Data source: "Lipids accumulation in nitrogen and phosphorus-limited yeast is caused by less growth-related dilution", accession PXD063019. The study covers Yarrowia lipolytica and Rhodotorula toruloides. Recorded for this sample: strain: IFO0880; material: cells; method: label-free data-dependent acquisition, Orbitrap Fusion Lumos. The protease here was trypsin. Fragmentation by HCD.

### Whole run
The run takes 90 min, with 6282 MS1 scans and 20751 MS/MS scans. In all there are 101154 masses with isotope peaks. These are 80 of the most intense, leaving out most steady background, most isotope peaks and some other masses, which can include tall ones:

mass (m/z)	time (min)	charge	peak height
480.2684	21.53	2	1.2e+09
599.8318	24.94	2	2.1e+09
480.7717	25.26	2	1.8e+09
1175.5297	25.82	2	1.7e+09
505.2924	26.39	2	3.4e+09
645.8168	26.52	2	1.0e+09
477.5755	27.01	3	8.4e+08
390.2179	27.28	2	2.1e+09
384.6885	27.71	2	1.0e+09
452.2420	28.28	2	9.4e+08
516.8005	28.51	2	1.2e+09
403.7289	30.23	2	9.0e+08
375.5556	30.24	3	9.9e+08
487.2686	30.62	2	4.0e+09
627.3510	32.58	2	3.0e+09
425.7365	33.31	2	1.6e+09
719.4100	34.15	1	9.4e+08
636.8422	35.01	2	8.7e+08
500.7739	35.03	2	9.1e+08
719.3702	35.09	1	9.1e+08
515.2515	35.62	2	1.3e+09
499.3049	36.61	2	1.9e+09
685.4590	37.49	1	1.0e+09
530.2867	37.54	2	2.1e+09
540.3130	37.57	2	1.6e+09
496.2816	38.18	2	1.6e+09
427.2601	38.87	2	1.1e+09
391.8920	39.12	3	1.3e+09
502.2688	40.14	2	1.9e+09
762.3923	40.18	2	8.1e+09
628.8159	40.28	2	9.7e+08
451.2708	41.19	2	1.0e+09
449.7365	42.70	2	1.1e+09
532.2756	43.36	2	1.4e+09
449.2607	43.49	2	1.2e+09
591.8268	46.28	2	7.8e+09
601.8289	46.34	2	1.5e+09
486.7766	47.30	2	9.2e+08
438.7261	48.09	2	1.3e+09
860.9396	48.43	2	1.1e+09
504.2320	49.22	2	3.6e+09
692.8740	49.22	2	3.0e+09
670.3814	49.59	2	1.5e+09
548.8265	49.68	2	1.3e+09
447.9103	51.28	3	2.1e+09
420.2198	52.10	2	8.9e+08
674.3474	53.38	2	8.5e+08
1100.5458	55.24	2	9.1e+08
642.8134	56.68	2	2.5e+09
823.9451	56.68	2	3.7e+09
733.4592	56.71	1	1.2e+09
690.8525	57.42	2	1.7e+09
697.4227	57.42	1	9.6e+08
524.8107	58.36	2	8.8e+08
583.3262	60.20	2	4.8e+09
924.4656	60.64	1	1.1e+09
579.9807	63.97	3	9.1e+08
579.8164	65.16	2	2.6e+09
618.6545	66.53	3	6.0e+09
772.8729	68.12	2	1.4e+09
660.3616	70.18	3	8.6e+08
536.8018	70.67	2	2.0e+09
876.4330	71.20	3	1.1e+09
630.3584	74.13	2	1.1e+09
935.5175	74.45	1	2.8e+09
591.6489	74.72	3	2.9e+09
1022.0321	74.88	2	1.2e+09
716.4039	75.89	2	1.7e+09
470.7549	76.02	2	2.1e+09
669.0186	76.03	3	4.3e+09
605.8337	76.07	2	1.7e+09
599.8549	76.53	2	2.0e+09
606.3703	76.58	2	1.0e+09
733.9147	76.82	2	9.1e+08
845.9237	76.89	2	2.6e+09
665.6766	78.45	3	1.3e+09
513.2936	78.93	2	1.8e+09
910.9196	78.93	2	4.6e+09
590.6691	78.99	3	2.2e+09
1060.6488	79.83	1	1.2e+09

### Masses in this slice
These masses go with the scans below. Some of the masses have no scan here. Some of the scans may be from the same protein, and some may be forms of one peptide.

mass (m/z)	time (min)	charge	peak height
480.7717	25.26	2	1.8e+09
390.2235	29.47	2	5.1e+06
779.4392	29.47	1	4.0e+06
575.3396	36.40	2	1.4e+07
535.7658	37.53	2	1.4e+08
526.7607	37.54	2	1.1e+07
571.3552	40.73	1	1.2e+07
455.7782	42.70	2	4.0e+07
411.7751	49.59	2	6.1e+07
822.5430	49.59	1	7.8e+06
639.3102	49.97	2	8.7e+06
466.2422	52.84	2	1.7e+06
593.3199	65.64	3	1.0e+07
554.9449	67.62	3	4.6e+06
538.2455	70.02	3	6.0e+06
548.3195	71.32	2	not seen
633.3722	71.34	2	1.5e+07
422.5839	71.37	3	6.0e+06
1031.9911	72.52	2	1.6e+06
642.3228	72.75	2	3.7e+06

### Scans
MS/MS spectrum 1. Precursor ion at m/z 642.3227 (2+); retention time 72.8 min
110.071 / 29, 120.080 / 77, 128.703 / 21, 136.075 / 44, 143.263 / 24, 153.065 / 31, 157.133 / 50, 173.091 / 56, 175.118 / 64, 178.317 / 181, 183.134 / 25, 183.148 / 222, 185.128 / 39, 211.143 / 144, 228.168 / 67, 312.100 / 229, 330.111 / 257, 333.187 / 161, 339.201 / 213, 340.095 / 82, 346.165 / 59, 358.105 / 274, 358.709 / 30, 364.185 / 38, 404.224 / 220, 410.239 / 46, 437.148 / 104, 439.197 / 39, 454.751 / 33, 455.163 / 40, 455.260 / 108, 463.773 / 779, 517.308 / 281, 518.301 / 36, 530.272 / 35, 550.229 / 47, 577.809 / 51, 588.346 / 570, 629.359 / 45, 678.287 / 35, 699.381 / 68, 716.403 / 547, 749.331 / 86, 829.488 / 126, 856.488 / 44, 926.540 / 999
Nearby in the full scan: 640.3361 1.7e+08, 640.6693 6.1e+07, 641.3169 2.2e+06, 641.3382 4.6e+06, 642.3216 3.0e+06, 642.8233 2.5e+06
Ranking:
* EC[+125.0477]PLQALAGTR	99%
From: RHTO0S01e09186g1_1 (RHTO0S_01e09186g, A0A061AMD7)
Peaks accounted for:
| m/z | ion |
|---|---|
| 157.133 | AL-CO internal |
| 175.118 | y(1) |
| 183.148 | PL-CO internal |
| 185.128 | AL internal |
| 211.143 | PL internal |
| 330.111 | a(2) |
| 333.187 | y(3) |
| 339.201 | PLQ internal |
| 340.095 | b(2)-H2O |
| 358.105 | b(2) |
| 358.709 | y(7)^2 |
| 404.224 | y(4) |
| 410.239 | PLQA internal |
| 437.148 | b(3)-H2O |
| 439.197 | C[+125.0477]PL internal |
| 455.163 | b(3) |
| 455.260 | y(9)-NH3^2 |
| 463.773 | y(9)^2 |
| 517.308 | y(5) |
| 550.229 | b(4)-H2O |
| 588.346 | y(6) |
| 678.287 | b(5)-H2O |
| 699.381 | y(7)-NH3 |
| 716.403 | y(7) |
| 749.331 | b(6)-H2O |
| 829.488 | y(8) |
| 926.540 | y(9) |

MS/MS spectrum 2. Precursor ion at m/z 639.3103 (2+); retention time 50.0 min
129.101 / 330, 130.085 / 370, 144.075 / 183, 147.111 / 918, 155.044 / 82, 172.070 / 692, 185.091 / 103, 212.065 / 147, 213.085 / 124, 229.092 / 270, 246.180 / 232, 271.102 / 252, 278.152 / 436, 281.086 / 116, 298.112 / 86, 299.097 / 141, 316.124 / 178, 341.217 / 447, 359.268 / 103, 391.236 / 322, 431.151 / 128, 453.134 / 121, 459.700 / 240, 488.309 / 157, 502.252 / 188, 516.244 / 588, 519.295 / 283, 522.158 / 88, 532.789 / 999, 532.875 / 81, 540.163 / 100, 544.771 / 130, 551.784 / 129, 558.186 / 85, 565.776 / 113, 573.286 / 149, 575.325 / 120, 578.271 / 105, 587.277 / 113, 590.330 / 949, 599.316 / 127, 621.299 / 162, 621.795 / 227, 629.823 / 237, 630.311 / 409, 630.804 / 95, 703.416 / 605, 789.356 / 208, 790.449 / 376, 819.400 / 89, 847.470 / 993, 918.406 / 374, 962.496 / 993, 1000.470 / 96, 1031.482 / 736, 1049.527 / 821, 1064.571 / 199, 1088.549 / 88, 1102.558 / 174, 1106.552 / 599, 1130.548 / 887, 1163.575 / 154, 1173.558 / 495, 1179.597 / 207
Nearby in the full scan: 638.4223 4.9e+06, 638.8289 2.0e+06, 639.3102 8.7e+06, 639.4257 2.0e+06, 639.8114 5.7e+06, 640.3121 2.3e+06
Ranking:
* NGGSDGSIAQLMK	99%
From: RNA helicase (FGENESH: predicted gene_2.18, A0A0K3C806)
Peaks accounted for:
| m/z | ion |
|---|---|
| 129.101 | y(1)-H2O |
| 130.085 | y(1)-NH3 |
| 144.075 | a(2) |
| 147.111 | y(1) |
| 155.044 | b(2)-NH3 |
| 172.070 | b(2) |
| 212.065 | b(3)-NH3 |
| 229.092 | b(3) |
| 278.152 | y(2) |
| 298.112 | b(4)-H2O |
| 299.097 | b(4)-NH3 |
| 316.124 | b(4) |
| 391.236 | y(3) |
| 431.151 | b(5) |
| 519.295 | y(4) |
| 544.771 | y(11)-H2O^2 |
| 573.286 | y(12)-H2O^2 |
| 590.330 | y(5) |
| 630.311 | precursor-H2O^2 |
| 630.804 | precursor-NH3^2 |
| 703.416 | y(6) |
| 790.449 | y(7) |
| 847.470 | y(8) |
| 962.496 | y(9) |
| 1000.470 | b(11) |
| 1049.527 | y(10) |
| 1088.549 | y(11)-H2O |
| 1106.552 | y(11) |
| 1163.575 | y(12) |

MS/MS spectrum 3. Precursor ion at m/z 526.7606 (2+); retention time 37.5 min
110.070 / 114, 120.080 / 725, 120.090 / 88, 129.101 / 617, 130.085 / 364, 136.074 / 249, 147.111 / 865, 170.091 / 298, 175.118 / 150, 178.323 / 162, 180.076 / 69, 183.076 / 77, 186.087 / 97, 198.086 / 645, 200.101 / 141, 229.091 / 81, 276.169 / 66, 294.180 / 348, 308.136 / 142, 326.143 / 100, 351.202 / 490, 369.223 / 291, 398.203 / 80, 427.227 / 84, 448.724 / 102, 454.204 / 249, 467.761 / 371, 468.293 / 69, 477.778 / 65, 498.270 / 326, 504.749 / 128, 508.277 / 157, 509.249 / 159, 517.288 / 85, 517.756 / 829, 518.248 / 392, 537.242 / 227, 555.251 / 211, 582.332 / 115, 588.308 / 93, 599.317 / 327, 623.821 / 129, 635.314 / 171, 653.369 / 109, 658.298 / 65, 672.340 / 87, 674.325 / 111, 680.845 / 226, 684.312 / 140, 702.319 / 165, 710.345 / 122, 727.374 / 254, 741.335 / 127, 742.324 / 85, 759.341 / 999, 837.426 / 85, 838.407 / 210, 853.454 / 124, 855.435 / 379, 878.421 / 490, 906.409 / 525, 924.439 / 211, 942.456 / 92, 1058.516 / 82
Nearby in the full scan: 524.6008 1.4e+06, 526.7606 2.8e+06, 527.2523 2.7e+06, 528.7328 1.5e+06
Ranking:
* QS[-18.0106]QQTFGFK	85%
From: Tryptophan--tRNA ligase, cytoplasmic (RHTO0S_10e04874g, A0A061BDP6)
Peaks accounted for:
| m/z | ion |
|---|---|
| 120.080 | imm. F |
| 129.101 | y(1)-H2O |
| 130.085 | y(1)-NH3 |
| 147.111 | y(1) |
| 170.091 | a(2) |
| 180.076 | b(2)-H2O |
| 198.086 | b(2) |
| 276.169 | y(2)-H2O |
| 294.180 | y(2) |
| 308.136 | b(3)-H2O |
| 326.143 | b(3) |
| 351.202 | y(3) |
| 454.204 | b(4) |
| 498.270 | y(4) |
| 517.756 | precursor-H2O^2 |
| 518.248 | precursor-NH3^2 |
| 537.242 | b(5)-H2O |
| 555.251 | b(5) |
| 599.317 | y(5) |
| 674.325 | a(6) |
| 684.312 | b(6)-H2O |
| 702.319 | b(6) |
| 710.345 | y(6)-NH3 |
| 727.374 | y(6) |
| 741.335 | b(7)-H2O |
| 759.341 | b(7) |
| 837.426 | y(7)-H2O |
| 838.407 | y(7)-NH3 |
| 855.435 | y(7) |
| 906.409 | b(8) |

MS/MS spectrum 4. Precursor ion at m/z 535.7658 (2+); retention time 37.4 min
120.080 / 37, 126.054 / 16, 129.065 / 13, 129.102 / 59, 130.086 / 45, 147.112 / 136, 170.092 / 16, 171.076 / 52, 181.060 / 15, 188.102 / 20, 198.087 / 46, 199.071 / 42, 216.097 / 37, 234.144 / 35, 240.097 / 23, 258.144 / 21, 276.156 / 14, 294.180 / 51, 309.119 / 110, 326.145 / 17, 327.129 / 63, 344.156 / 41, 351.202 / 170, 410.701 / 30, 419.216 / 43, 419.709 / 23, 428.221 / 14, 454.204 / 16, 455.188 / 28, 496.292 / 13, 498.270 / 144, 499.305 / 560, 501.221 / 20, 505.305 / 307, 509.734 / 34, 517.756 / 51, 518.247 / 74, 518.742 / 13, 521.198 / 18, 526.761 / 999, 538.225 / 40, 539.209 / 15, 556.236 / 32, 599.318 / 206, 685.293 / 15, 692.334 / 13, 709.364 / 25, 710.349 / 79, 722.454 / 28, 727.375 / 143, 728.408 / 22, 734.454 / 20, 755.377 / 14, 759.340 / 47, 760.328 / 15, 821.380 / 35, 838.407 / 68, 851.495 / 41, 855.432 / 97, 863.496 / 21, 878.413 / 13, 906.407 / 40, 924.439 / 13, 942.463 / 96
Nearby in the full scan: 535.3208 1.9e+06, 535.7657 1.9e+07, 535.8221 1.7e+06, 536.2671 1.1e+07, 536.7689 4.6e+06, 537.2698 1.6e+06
Relative to scan 3, the neutral mass is about 18.01 Da heavier. Recurring here: scan 3's y(1), y(2), y(3), y(4), y(5), y(6) and y(7). Moved by the same mass: that scan's b(2) to 216.097, b(3) to 344.156.
Ranking:
* QSQQTFGFK	99%
From: Tryptophan--tRNA ligase, cytoplasmic (RHTO0S_10e04874g, A0A061BDP6)
Peaks accounted for:
| m/z | ion |
|---|---|
| 120.080 | imm. F |
| 129.102 | y(1)-H2O |
| 130.086 | y(1)-NH3 |
| 147.112 | y(1) |
| 188.102 | a(2) |
| 198.087 | b(2)-H2O |
| 199.071 | b(2)-NH3 |
| 216.097 | b(2) |
| 294.180 | y(2) |
| 326.145 | b(3)-H2O |
| 327.129 | b(3)-NH3 |
| 344.156 | b(3) |
| 351.202 | y(3) |
| 419.216 | y(7)-H2O^2 |
| 419.709 | y(7)-NH3^2 |
| 428.221 | y(7)^2 |
| 454.204 | b(4)-H2O |
| 455.188 | b(4)-NH3 |
| 498.270 | y(4) |
| 526.761 | precursor-H2O^2 |
| 556.236 | b(5)-NH3 |
| 599.318 | y(5) |
| 709.364 | y(6)-H2O |
| 710.349 | y(6)-NH3 |
| 727.375 | y(6) |
| 759.340 | b(7)-H2O |
| 760.328 | b(7)-NH3 |
| 838.407 | y(7)-NH3 |
| 855.432 | y(7) |
| 906.407 | b(8)-H2O |
| 942.463 | y(8) |

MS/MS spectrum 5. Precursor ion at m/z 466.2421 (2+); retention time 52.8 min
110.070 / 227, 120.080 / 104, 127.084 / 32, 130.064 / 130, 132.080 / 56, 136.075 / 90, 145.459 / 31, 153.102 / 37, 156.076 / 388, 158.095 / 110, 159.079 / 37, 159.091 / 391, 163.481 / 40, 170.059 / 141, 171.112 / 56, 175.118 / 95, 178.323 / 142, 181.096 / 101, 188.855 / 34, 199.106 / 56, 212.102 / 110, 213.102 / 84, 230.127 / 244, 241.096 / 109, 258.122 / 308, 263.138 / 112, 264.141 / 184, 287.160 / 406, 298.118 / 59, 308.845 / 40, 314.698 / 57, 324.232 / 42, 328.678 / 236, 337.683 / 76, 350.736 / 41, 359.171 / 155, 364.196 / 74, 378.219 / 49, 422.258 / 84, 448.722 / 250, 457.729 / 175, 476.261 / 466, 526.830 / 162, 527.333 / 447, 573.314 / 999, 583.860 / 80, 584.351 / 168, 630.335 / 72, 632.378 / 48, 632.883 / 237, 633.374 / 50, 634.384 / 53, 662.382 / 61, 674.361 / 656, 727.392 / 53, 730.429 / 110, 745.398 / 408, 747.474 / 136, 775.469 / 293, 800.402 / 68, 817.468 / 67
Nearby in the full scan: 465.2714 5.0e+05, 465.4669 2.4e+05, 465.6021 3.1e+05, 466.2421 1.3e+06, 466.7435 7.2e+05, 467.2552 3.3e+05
Ranking:
* WATPPFGR	99%
From: BY PROTMAP: gi|472586672|gb|EMS24191.1| ABC fatty acid transporter [Rhodosporidium toruloides NP11] (FGENESH: predicted gene_3.366, A0A0K3C8J8)
Peaks accounted for:
| m/z | ion |
|---|---|
| 120.080 | imm. F |
| 159.091 | imm. W |
| 171.112 | TP-CO internal |
| 175.118 | y(1) |
| 181.096 | TP-H2O internal |
| 199.106 | TP internal |
| 230.127 | a(2) |
| 258.122 | b(2) |
| 287.160 | y(5)^2 |
| 328.678 | y(6)-H2O^2 |
| 337.683 | y(6)^2 |
| 359.171 | b(3) |
| 364.196 | y(7)-H2O^2 |
| 457.729 | precursor-NH3^2 |
| 476.261 | y(4) |
| 573.314 | y(5) |
| 674.361 | y(6) |
| 727.392 | y(7)-H2O |
| 745.398 | y(7) |

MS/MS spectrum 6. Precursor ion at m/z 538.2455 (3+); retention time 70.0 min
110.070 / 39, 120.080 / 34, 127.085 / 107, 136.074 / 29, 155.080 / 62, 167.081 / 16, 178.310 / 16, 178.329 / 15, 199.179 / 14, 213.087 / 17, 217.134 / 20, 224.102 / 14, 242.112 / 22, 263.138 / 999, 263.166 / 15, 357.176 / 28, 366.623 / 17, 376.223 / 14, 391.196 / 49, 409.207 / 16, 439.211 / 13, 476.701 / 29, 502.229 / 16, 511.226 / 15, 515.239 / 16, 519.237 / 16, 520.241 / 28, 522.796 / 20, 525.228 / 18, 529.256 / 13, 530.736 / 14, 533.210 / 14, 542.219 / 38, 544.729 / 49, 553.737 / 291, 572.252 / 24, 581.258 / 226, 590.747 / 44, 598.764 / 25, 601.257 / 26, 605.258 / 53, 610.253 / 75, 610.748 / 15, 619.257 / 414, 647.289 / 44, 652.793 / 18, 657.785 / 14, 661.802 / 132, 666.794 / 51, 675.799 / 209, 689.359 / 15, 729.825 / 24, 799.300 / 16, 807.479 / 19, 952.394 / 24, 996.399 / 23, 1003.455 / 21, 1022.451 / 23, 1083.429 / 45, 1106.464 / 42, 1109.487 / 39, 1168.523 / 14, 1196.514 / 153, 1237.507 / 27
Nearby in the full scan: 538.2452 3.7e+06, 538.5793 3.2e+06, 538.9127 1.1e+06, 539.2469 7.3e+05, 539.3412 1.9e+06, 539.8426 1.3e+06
Ranking:
* GPSSDSMHLGHMIPF	80%
From: Tryptophan--tRNA ligase, cytoplasmic (RHTO0S_10e04874g, A0A061BDP6), if the peptide is right
Peaks accounted for:
| m/z | ion |
|---|---|
| 110.070 | imm. H |
| 120.080 | imm. F |
| 127.085 | a(2) |
| 155.080 | b(2) |
| 224.102 | b(3)-H2O |
| 242.112 | b(3) |
| 263.138 | y(2) |
| 376.223 | y(3) |
| 439.211 | MHLG internal |
| 519.237 | y(14)^3 |
| 544.729 | b(11)-H2O^2 |
| 553.737 | b(11)^2 |
| 610.253 | b(12)-H2O^2 |
| 619.257 | b(12)^2 |
| 666.794 | b(13)-H2O^2 |
| 675.799 | b(13)^2 |
| 729.825 | y(13)^2 |
| 799.300 | b(8) |
| 1106.464 | b(11) |
| 1237.507 | b(12) |

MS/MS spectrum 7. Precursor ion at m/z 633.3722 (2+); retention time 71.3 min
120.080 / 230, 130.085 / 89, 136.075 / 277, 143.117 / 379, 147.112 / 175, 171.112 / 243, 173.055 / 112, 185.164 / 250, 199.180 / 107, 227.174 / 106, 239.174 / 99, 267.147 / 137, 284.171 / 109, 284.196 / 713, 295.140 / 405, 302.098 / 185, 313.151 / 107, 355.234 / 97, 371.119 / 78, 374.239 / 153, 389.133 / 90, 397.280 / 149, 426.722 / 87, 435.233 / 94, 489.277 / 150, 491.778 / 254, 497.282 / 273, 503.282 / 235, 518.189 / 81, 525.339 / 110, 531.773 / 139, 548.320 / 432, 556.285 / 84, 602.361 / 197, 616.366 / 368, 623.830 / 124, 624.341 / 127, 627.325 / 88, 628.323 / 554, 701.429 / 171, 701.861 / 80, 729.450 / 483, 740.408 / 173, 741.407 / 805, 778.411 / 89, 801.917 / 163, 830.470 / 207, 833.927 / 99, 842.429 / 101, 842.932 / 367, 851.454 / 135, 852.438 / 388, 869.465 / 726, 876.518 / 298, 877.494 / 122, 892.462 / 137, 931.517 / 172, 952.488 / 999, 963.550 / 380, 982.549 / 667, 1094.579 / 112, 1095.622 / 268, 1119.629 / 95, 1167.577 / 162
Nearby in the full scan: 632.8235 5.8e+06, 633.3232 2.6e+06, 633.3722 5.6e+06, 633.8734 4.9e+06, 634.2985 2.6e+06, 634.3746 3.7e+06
Ranking:
* GILLQLMGGVHK	99%
From: DNA replication licensing factor MCM6 (AAT19DRAFT_16051, A0A2T0A5L5)
Peaks accounted for:
| m/z | ion |
|---|---|
| 130.085 | y(1)-NH3 |
| 143.117 | a(2) |
| 147.112 | y(1) |
| 171.112 | b(2) |
| 199.180 | IL-CO internal |
| 227.174 | IL internal |
| 267.147 | y(2)-NH3 |
| 284.171 | y(2) |
| 284.196 | b(3) |
| 355.234 | LLQ internal |
| 397.280 | b(4) |
| 426.722 | y(8)-NH3^2 |
| 435.233 | y(8)^2 |
| 491.778 | y(9)^2 |
| 497.282 | y(5) |
| 525.339 | b(5) |
| 548.320 | y(10)^2 |
| 628.323 | y(6) |
| 741.407 | y(7) |
| 852.438 | y(8)-NH3 |
| 869.465 | y(8) |
| 982.549 | y(9) |
| 1095.622 | y(10) |
| 1119.629 | b(11) |
Further peaks fit a co-eluting peptide: GIYTEVLSNLR (2+, m/z 632.85): y(4) 489.277, y(5) 602.361, y(6) 701.429, y(7) 830.470, y(8) 931.517, y(9) 1094.579

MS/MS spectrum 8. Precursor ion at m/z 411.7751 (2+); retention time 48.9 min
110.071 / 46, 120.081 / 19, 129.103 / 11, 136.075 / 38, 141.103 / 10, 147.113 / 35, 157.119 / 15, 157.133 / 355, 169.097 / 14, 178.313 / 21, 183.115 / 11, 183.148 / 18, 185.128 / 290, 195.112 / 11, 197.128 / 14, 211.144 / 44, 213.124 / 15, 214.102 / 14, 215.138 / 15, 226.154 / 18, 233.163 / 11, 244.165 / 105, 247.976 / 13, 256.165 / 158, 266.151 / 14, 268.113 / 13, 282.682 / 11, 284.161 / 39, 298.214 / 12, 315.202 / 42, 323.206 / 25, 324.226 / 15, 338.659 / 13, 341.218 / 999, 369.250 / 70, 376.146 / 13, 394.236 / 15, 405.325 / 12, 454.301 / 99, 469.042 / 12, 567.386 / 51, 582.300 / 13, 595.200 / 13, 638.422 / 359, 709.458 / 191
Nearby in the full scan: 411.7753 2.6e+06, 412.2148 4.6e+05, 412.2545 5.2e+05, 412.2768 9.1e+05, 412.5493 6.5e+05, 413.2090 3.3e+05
Ranking:
* LAALIPPK	99%
From: BY PROTMAP: gi|472585380|gb|EMS22934.1| F-type H+-transporting ATPase subunit f [Rhodosporidium toruloides NP11] (FGENESH: predicted gene_11.225, A0A0K3CLQ4)
Peaks accounted for:
| m/z | ion |
|---|---|
| 129.103 | y(1)-H2O |
| 147.113 | y(1) |
| 157.133 | a(2) |
| 183.148 | IP-CO internal |
| 185.128 | b(2) |
| 195.112 | PP internal |
| 211.144 | IP internal |
| 226.154 | y(2)-H2O |
| 244.165 | y(2) |
| 256.165 | b(3) |
| 298.214 | ALI internal |
| 323.206 | y(3)-H2O |
| 324.226 | LIP internal |
| 341.218 | y(3) |
| 369.250 | b(4) |
| 454.301 | y(4) |
| 567.386 | y(5) |
| 638.422 | y(6) |
| 709.458 | y(7) |

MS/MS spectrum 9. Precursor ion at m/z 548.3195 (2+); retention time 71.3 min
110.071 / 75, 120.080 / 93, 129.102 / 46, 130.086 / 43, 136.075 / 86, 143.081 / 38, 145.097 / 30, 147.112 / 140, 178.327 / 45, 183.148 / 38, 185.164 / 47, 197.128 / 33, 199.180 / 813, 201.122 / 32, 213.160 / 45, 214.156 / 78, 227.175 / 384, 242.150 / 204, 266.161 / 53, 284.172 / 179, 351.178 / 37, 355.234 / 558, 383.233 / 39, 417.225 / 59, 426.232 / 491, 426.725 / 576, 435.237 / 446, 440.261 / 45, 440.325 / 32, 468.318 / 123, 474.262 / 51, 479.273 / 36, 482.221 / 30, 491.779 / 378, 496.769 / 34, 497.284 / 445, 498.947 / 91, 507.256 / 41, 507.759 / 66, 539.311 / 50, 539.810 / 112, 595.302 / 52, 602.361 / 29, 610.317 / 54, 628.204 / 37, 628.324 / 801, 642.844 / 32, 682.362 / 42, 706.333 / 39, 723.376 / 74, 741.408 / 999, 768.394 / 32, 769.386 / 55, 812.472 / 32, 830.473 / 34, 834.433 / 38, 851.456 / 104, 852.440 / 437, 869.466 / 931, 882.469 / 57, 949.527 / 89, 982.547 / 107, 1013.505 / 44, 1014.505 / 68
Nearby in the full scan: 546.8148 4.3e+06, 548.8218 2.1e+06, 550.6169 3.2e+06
Against scan 7, the neutral mass is about 170.11 Da lighter. The peaks in common include scan 7's y(2), y(5), y(6), y(7), y(8), y(8)^2, y(9) and y(9)^2. Shifted by that mass: scan 7's b(4) to 227.175 (b(2) here), b(5) to 355.234 (b(3) here), b(11) to 949.527 (b(9) here).
Ranking:
* LLQLMGGVHK	99%
From: DNA replication licensing factor MCM6 (AAT19DRAFT_16051, A0A2T0A5L5)
Peaks accounted for:
| m/z | ion |
|---|---|
| 110.071 | imm. H |
| 129.102 | y(1)-H2O |
| 130.086 | y(1)-NH3 |
| 147.112 | y(1) |
| 199.180 | a(2) |
| 214.156 | LQ-CO internal |
| 227.175 | b(2) |
| 242.150 | LQ internal |
| 266.161 | y(2)-H2O |
| 284.172 | y(2) |
| 351.178 | GGVH internal |
| 355.234 | b(3) |
| 426.725 | y(8)-NH3^2 |
| 435.237 | y(8)^2 |
| 440.261 | y(4) |
| 440.325 | a(4) |
| 468.318 | b(4) |
| 491.779 | y(9)^2 |
| 497.284 | y(5) |
| 539.311 | precursor-H2O^2 |
| 539.810 | precursor-NH3^2 |
| 628.324 | y(6) |
| 741.408 | y(7) |
| 812.472 | b(8) |
| 852.440 | y(8)-NH3 |
| 869.466 | y(8) |
| 949.527 | b(9) |
| 982.547 | y(9) |

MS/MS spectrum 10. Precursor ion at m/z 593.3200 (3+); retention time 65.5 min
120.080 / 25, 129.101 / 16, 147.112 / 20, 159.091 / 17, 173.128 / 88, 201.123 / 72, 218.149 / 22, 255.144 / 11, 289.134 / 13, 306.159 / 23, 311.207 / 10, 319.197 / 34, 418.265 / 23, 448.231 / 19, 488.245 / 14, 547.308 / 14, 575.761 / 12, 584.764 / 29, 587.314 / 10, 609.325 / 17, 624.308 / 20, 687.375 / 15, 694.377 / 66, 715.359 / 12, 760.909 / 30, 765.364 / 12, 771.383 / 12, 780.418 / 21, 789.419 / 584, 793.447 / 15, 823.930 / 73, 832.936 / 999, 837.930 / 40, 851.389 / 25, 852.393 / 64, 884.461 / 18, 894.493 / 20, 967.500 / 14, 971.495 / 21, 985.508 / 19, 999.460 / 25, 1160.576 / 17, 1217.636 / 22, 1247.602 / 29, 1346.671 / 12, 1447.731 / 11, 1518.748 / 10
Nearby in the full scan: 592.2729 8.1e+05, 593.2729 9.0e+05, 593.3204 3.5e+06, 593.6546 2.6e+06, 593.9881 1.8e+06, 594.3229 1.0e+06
Ranking:
* ISGFRPPETVFEVTAK	99%
From: RNA helicase (FGENESH: predicted gene_2.18, A0A0K3C806)
Peaks accounted for:
| m/z | ion |
|---|---|
| 120.080 | imm. F |
| 129.101 | y(1)-H2O |
| 147.112 | y(1) |
| 173.128 | a(2) |
| 201.123 | b(2) |
| 218.149 | y(2) |
| 319.197 | y(3) |
| 418.265 | y(4) |
| 448.231 | SGFR internal |
| 547.308 | y(5) |
| 587.314 | precursor-H2O^3 |
| 609.325 | y(11)^2 |
| 687.375 | y(12)^2 |
| 694.377 | y(6) |
| 760.909 | y(13)^2 |
| 780.418 | y(14)-H2O^2 |
| 789.419 | y(14)^2 |
| 793.447 | y(7) |
| 823.930 | y(15)-H2O^2 |
| 832.936 | y(15)^2 |
| 884.461 | b(8) |
| 894.493 | y(8) |
| 967.500 | b(9)-H2O |
| 985.508 | b(9) |
| 1217.636 | y(11) |

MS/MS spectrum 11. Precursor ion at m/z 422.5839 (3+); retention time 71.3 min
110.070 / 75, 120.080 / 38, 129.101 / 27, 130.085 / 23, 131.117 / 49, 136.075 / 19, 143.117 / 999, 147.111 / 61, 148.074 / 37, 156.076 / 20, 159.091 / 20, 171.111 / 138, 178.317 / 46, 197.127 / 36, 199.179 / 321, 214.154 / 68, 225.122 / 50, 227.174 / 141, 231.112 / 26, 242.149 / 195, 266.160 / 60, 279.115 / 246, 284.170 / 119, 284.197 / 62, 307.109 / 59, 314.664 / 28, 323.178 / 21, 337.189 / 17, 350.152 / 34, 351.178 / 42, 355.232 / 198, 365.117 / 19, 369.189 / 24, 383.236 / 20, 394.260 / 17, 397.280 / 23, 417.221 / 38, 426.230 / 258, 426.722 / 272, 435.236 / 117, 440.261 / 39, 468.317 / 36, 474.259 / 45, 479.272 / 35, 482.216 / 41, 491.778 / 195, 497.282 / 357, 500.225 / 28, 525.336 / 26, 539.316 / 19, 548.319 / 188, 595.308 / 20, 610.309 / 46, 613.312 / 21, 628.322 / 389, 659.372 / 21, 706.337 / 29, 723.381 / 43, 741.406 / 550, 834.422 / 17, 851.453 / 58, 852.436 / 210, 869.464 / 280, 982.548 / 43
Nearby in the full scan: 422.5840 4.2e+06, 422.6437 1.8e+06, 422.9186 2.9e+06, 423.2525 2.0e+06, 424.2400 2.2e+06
The same neutral mass as scan 7, in a different charge state and at about the same time. Recurring here: scan 7's y(5), y(6), y(7), y(8), y(8)^2, y(9), y(9)^2 and y(10)^2.
Ranking:
* GILLQLMGGVHK	99%
From: DNA replication licensing factor MCM6 (AAT19DRAFT_16051, A0A2T0A5L5)
Peaks accounted for:
| m/z | ion |
|---|---|
| 110.070 | imm. H |
| 129.101 | y(1)-H2O |
| 130.085 | y(1)-NH3 |
| 143.117 | a(2) |
| 147.111 | y(1) |
| 171.111 | b(2) |
| 199.179 | IL-CO internal |
| 214.154 | LQ-CO internal |
| 227.174 | IL internal |
| 242.149 | LQ internal |
| 266.160 | y(2)-H2O |
| 284.170 | y(2) |
| 284.197 | b(3) |
| 314.664 | y(6)^2 |
| 351.178 | GGVH internal |
| 355.232 | LLQ internal |
| 383.236 | y(3) |
| 397.280 | b(4) |
| 426.722 | y(8)-NH3^2 |
| 435.236 | y(8)^2 |
| 440.261 | y(4) |
| 468.317 | ILLQ internal |
| 491.778 | y(9)^2 |
| 497.282 | y(5) |
| 525.336 | b(5) |
| 548.319 | y(10)^2 |
| 628.322 | y(6) |
| 741.406 | y(7) |
| 852.436 | y(8)-NH3 |
| 869.464 | y(8) |
| 982.548 | y(9) |

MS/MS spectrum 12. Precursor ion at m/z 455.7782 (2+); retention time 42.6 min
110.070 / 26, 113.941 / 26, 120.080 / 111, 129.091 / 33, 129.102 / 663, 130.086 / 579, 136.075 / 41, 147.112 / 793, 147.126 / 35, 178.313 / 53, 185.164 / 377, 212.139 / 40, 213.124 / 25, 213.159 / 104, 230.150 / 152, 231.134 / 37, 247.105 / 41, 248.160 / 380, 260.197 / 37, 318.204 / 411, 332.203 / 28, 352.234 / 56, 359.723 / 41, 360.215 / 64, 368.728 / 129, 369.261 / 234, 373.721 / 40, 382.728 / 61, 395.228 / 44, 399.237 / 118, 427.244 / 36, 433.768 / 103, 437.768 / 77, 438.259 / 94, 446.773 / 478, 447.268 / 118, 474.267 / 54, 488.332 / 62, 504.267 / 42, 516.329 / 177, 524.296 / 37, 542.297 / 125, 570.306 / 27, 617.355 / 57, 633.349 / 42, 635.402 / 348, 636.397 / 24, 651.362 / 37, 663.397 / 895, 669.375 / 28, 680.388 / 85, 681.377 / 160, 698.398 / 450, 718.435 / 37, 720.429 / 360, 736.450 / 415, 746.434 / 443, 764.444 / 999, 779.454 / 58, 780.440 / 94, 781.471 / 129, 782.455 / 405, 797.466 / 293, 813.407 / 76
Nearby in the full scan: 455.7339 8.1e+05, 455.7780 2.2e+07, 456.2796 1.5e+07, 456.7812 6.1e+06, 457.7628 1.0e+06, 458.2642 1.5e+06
Ranking:
* LVRFFTK	99%
From: Protein transport protein Sec61 subunit beta (FGENESH: predicted gene_10.76, A0A061AF36)
Peaks accounted for:
| m/z | ion |
|---|---|
| 120.080 | imm. F |
| 129.102 | y(1)-H2O |
| 130.086 | y(1)-NH3 |
| 147.112 | y(1) |
| 185.164 | a(2) |
| 213.159 | b(2) |
| 230.150 | y(2)-H2O |
| 231.134 | y(2)-NH3 |
| 248.160 | y(2) |
| 332.203 | b(5)^2 |
| 352.234 | b(3)-NH3 |
| 369.261 | b(3) |
| 373.721 | b(6)-H2O^2 |
| 382.728 | b(6)^2 |
| 395.228 | y(3) |
| 399.237 | y(6)^2 |
| 446.773 | precursor-H2O^2 |
| 447.268 | precursor-NH3^2 |
| 488.332 | a(4) |
| 516.329 | b(4) |
| 542.297 | y(4) |
| 635.402 | a(5) |
| 663.397 | b(5) |
| 680.388 | y(5)-H2O |
| 681.377 | y(5)-NH3 |
| 698.398 | y(5) |
| 736.450 | a(6) |
| 746.434 | b(6)-H2O |
| 764.444 | b(6) |
| 779.454 | y(6)-H2O |
| 780.440 | y(6)-NH3 |
| 797.466 | y(6) |

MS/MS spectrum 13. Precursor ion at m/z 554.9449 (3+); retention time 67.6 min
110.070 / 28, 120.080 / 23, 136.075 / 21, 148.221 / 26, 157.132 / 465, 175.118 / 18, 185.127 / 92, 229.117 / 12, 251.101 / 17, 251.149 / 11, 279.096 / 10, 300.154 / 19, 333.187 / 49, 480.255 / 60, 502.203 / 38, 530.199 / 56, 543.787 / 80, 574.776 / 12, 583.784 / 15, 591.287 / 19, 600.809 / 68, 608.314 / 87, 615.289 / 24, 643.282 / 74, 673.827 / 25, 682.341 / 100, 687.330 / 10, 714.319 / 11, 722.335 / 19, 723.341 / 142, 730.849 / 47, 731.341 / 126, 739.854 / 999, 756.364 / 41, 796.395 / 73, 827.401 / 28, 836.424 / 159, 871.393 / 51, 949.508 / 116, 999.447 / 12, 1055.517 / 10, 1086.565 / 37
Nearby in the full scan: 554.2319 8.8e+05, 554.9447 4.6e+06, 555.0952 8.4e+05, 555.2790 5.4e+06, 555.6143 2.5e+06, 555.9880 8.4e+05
Ranking:
* AIDYNHLIDQFGTR	99%
From: Tryptophan--tRNA ligase, cytoplasmic (RHTO0S_10e04874g, A0A061BDP6)
Peaks accounted for:
| m/z | ion |
|---|---|
| 110.070 | imm. H |
| 120.080 | imm. F |
| 136.075 | imm. Y |
| 157.132 | a(2) |
| 175.118 | y(1) |
| 185.127 | b(2) |
| 229.117 | ID internal |
| 251.101 | DY-CO internal |
| 251.149 | HL internal |
| 279.096 | DY internal |
| 300.154 | b(3) |
| 333.187 | y(3) |
| 480.255 | y(4) |
| 530.199 | DYNH internal |
| 543.787 | y(9)^2 |
| 591.287 | y(5)-NH3 |
| 600.809 | y(10)^2 |
| 608.314 | y(5) |
| 673.827 | y(11)-NH3^2 |
| 682.341 | y(11)^2 |
| 714.319 | b(6) |
| 723.341 | y(6) |
| 730.849 | y(12)-H2O^2 |
| 731.341 | y(12)-NH3^2 |
| 739.854 | y(12)^2 |
| 796.395 | y(13)^2 |
| 827.401 | b(7) |
| 836.424 | y(7) |
| 949.508 | y(8) |
| 1055.517 | b(9) |
| 1086.565 | y(9) |

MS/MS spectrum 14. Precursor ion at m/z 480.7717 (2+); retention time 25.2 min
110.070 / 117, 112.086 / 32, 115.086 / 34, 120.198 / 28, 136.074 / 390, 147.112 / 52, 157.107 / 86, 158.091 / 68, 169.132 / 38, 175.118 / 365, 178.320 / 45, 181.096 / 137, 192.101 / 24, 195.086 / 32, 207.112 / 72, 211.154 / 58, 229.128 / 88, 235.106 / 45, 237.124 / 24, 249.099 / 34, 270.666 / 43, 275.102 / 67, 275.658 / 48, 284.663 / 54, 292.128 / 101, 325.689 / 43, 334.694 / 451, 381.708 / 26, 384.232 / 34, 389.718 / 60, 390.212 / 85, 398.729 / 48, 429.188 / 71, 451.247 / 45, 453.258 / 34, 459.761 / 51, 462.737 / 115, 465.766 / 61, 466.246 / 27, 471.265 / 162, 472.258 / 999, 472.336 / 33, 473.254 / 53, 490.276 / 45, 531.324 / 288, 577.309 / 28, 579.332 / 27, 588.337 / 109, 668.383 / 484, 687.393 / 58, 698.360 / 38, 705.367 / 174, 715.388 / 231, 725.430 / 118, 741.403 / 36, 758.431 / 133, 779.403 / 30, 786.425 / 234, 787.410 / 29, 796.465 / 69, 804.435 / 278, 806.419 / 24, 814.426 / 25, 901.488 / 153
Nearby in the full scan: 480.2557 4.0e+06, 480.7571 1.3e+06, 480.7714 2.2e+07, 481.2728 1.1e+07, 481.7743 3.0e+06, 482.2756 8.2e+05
Ranking:
* RVGASPFAR	99%
From: BY PROTMAP: gi|472585380|gb|EMS22934.1| F-type H+-transporting ATPase subunit f [Rhodosporidium toruloides NP11] (FGENESH: predicted gene_11.225, A0A0K3CLQ4)
Peaks accounted for:
| m/z | ion |
|---|---|
| 112.086 | imm. R-NH3 |
| 157.107 | y(1)-H2O |
| 158.091 | y(1)-NH3 |
| 175.118 | y(1) |
| 229.128 | y(2)-NH3 |
| 275.658 | b(6)-H2O^2 |
| 284.663 | b(6)^2 |
| 384.232 | b(4) |
| 453.258 | b(5)-H2O |
| 471.265 | b(5) |
| 472.258 | precursor-NH3^2 |
| 473.254 | y(4)-NH3 |
| 490.276 | y(4) |
| 577.309 | y(5) |
| 687.393 | a(7) |
| 698.360 | b(7)-NH3 |
| 705.367 | y(7) |
| 715.388 | b(7) |
| 758.431 | a(8) |
| 786.425 | b(8) |
| 787.410 | y(8)-NH3 |
| 804.435 | y(8) |

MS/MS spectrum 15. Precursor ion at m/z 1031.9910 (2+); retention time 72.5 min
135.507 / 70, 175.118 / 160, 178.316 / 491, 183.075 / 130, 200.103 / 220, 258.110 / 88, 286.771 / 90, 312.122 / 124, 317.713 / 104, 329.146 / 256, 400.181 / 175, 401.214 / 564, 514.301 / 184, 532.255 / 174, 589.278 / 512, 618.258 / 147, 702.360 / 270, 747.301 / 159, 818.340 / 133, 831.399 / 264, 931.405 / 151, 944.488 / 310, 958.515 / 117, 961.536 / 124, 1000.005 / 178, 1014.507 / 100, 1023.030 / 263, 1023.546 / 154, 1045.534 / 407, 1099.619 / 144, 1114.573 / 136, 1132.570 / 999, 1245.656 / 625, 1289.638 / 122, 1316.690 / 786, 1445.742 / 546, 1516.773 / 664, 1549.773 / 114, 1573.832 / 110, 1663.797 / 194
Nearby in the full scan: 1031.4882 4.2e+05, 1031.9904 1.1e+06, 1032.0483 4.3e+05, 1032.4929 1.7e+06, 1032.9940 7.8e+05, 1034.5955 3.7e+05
Ranking:
* AQEAM[+15.9949]AEALSTLELGMPER	99%
From: Tryptophan--tRNA ligase, cytoplasmic (RHTO0S_10e04874g, A0A061BDP6)
Peaks accounted for:
| m/z | ion |
|---|---|
| 175.118 | y(1) |
| 183.075 | b(2)-NH3 |
| 200.103 | b(2) |
| 258.110 | QE internal |
| 312.122 | b(3)-NH3 |
| 329.146 | b(3) |
| 400.181 | b(4) |
| 401.214 | y(3) |
| 532.255 | y(4) |
| 589.278 | y(5) |
| 618.258 | b(6) |
| 702.360 | y(6) |
| 747.301 | b(7) |
| 818.340 | b(8) |
| 831.399 | y(7) |
| 931.405 | b(9) |
| 944.488 | y(8) |
| 1045.534 | y(9) |
| 1114.573 | y(10)-H2O |
| 1132.570 | y(10) |
| 1245.656 | y(11) |
| 1316.690 | y(12) |
| 1445.742 | y(13) |
| 1516.773 | y(14) |
| 1663.797 | y(15) |

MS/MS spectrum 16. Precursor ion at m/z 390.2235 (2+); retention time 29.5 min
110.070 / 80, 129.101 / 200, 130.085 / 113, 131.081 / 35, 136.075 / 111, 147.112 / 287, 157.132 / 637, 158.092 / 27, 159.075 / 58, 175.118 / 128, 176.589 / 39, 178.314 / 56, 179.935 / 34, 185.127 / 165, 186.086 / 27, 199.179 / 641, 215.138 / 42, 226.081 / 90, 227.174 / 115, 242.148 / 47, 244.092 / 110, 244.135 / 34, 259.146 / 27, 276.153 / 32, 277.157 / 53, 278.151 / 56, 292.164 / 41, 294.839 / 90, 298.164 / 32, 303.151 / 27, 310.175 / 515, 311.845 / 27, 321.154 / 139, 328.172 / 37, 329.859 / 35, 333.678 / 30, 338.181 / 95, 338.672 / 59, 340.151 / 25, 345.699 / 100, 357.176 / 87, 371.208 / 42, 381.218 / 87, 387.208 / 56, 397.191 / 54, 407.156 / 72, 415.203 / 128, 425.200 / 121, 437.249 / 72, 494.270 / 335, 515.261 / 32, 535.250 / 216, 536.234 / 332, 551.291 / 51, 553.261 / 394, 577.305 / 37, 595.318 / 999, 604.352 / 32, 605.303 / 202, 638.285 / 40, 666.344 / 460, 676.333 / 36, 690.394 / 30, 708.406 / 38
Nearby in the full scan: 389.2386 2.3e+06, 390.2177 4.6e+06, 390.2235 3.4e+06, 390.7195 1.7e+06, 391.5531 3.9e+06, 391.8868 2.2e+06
Ranking:
* ALTGVYR	99%
From: RNA polymerase Rpb8-domain containing protein (AAT19DRAFT_16679, A0A2T0A428)
Peaks accounted for:
| m/z | ion |
|---|---|
| 136.075 | imm. Y |
| 157.132 | a(2) |
| 158.092 | y(1)-NH3 |
| 175.118 | y(1) |
| 185.127 | b(2) |
| 298.164 | y(5)^2 |
| 321.154 | y(2)-NH3 |
| 338.181 | y(2) |
| 345.699 | y(6)-H2O^2 |
| 381.218 | precursor-H2O^2 |
| 437.249 | y(3) |
| 494.270 | y(4) |
| 577.305 | y(5)-H2O |
| 595.318 | y(5) |
| 690.394 | y(6)-H2O |
| 708.406 | y(6) |

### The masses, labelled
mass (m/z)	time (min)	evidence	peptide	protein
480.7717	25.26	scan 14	RVGASPFAR	BY PROTMAP: gi|472585380|gb|EMS22934.1| F-type H+-transporting ATPase subunit f [Rhodosporidium toruloides NP11] (A0A0K3CLQ4)
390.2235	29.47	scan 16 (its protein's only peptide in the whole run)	ALTGVYR	RNA polymerase Rpb8-domain containing protein (A0A2T0A428) (rests on one peptide)
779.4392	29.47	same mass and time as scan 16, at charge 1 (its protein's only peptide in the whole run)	ALTGVYR	RNA polymerase Rpb8-domain containing protein (A0A2T0A428) (rests on one peptide)
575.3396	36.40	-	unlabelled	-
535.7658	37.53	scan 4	QSQQTFGFK	Tryptophan--tRNA ligase, cytoplasmic (A0A061BDP6)
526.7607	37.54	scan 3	QS[-18.0106]QQTFGFK	Tryptophan--tRNA ligase, cytoplasmic (A0A061BDP6)
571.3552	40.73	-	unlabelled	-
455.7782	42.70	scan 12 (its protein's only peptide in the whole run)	LVRFFTK	Protein transport protein Sec61 subunit beta (A0A061AF36) (rests on one peptide)
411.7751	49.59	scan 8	LAALIPPK	BY PROTMAP: gi|472585380|gb|EMS22934.1| F-type H+-transporting ATPase subunit f [Rhodosporidium toruloides NP11] (A0A0K3CLQ4)
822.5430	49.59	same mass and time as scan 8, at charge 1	LAALIPPK	BY PROTMAP: gi|472585380|gb|EMS22934.1| F-type H+-transporting ATPase subunit f [Rhodosporidium toruloides NP11] (A0A0K3CLQ4)
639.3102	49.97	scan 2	NGGSDGSIAQLMK	RNA helicase (A0A0K3C806)
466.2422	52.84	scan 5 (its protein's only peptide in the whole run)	WATPPFGR	BY PROTMAP: gi|472586672|gb|EMS24191.1| ABC fatty acid transporter [Rhodosporidium toruloides NP11] (A0A0K3C8J8) (rests on one peptide)
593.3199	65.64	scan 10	ISGFRPPETVFEVTAK	RNA helicase (A0A0K3C806)
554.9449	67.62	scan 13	AIDYNHLIDQFGTR	Tryptophan--tRNA ligase, cytoplasmic (A0A061BDP6)
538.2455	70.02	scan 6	GPSSDSMHLGHMIPF (uncertain)	Tryptophan--tRNA ligase, cytoplasmic (A0A061BDP6), if the peptide is right
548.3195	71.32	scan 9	LLQLMGGVHK	DNA replication licensing factor MCM6 (A0A2T0A5L5)
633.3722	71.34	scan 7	GILLQLMGGVHK	DNA replication licensing factor MCM6 (A0A2T0A5L5)
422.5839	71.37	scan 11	GILLQLMGGVHK	DNA replication licensing factor MCM6 (A0A2T0A5L5)
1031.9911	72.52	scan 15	AQEAM[+15.9949]AEALSTLELGMPER	Tryptophan--tRNA ligase, cytoplasmic (A0A061BDP6)
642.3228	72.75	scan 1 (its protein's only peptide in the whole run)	EC[+125.0477]PLQALAGTR	RHTO0S01e09186g1_1 (A0A061AMD7) (rests on one peptide)

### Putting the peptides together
- Scans 2 and 10: 2 peptides of RNA helicase (FGENESH: predicted gene_2.18, A0A0K3C806). These scans cover residues 687-702 and 705-717 of its 1021 residues.
- Scans 3, 4, 13 and 15: 3 peptides of Tryptophan--tRNA ligase, cytoplasmic (RHTO0S_10e04874g, A0A061BDP6). These scans cover residues 78-96, 165-178 and 329-337 of its 564 residues. Scan 6 may belong here too.
- Scans 7, 9 and 11: 2 peptides of DNA replication licensing factor MCM6 (AAT19DRAFT_16051, A0A2T0A5L5). These scans cover residues 455-466 of its 917 residues.
- Scans 8 and 14: 2 peptides of BY PROTMAP: gi|472585380|gb|EMS22934.1| F-type H+-transporting ATPase subunit f [Rhodosporidium toruloides NP11] (FGENESH: predicted gene_11.225, A0A0K3CLQ4). These scans cover residues 4-11 and 46-54 of its 95 residues.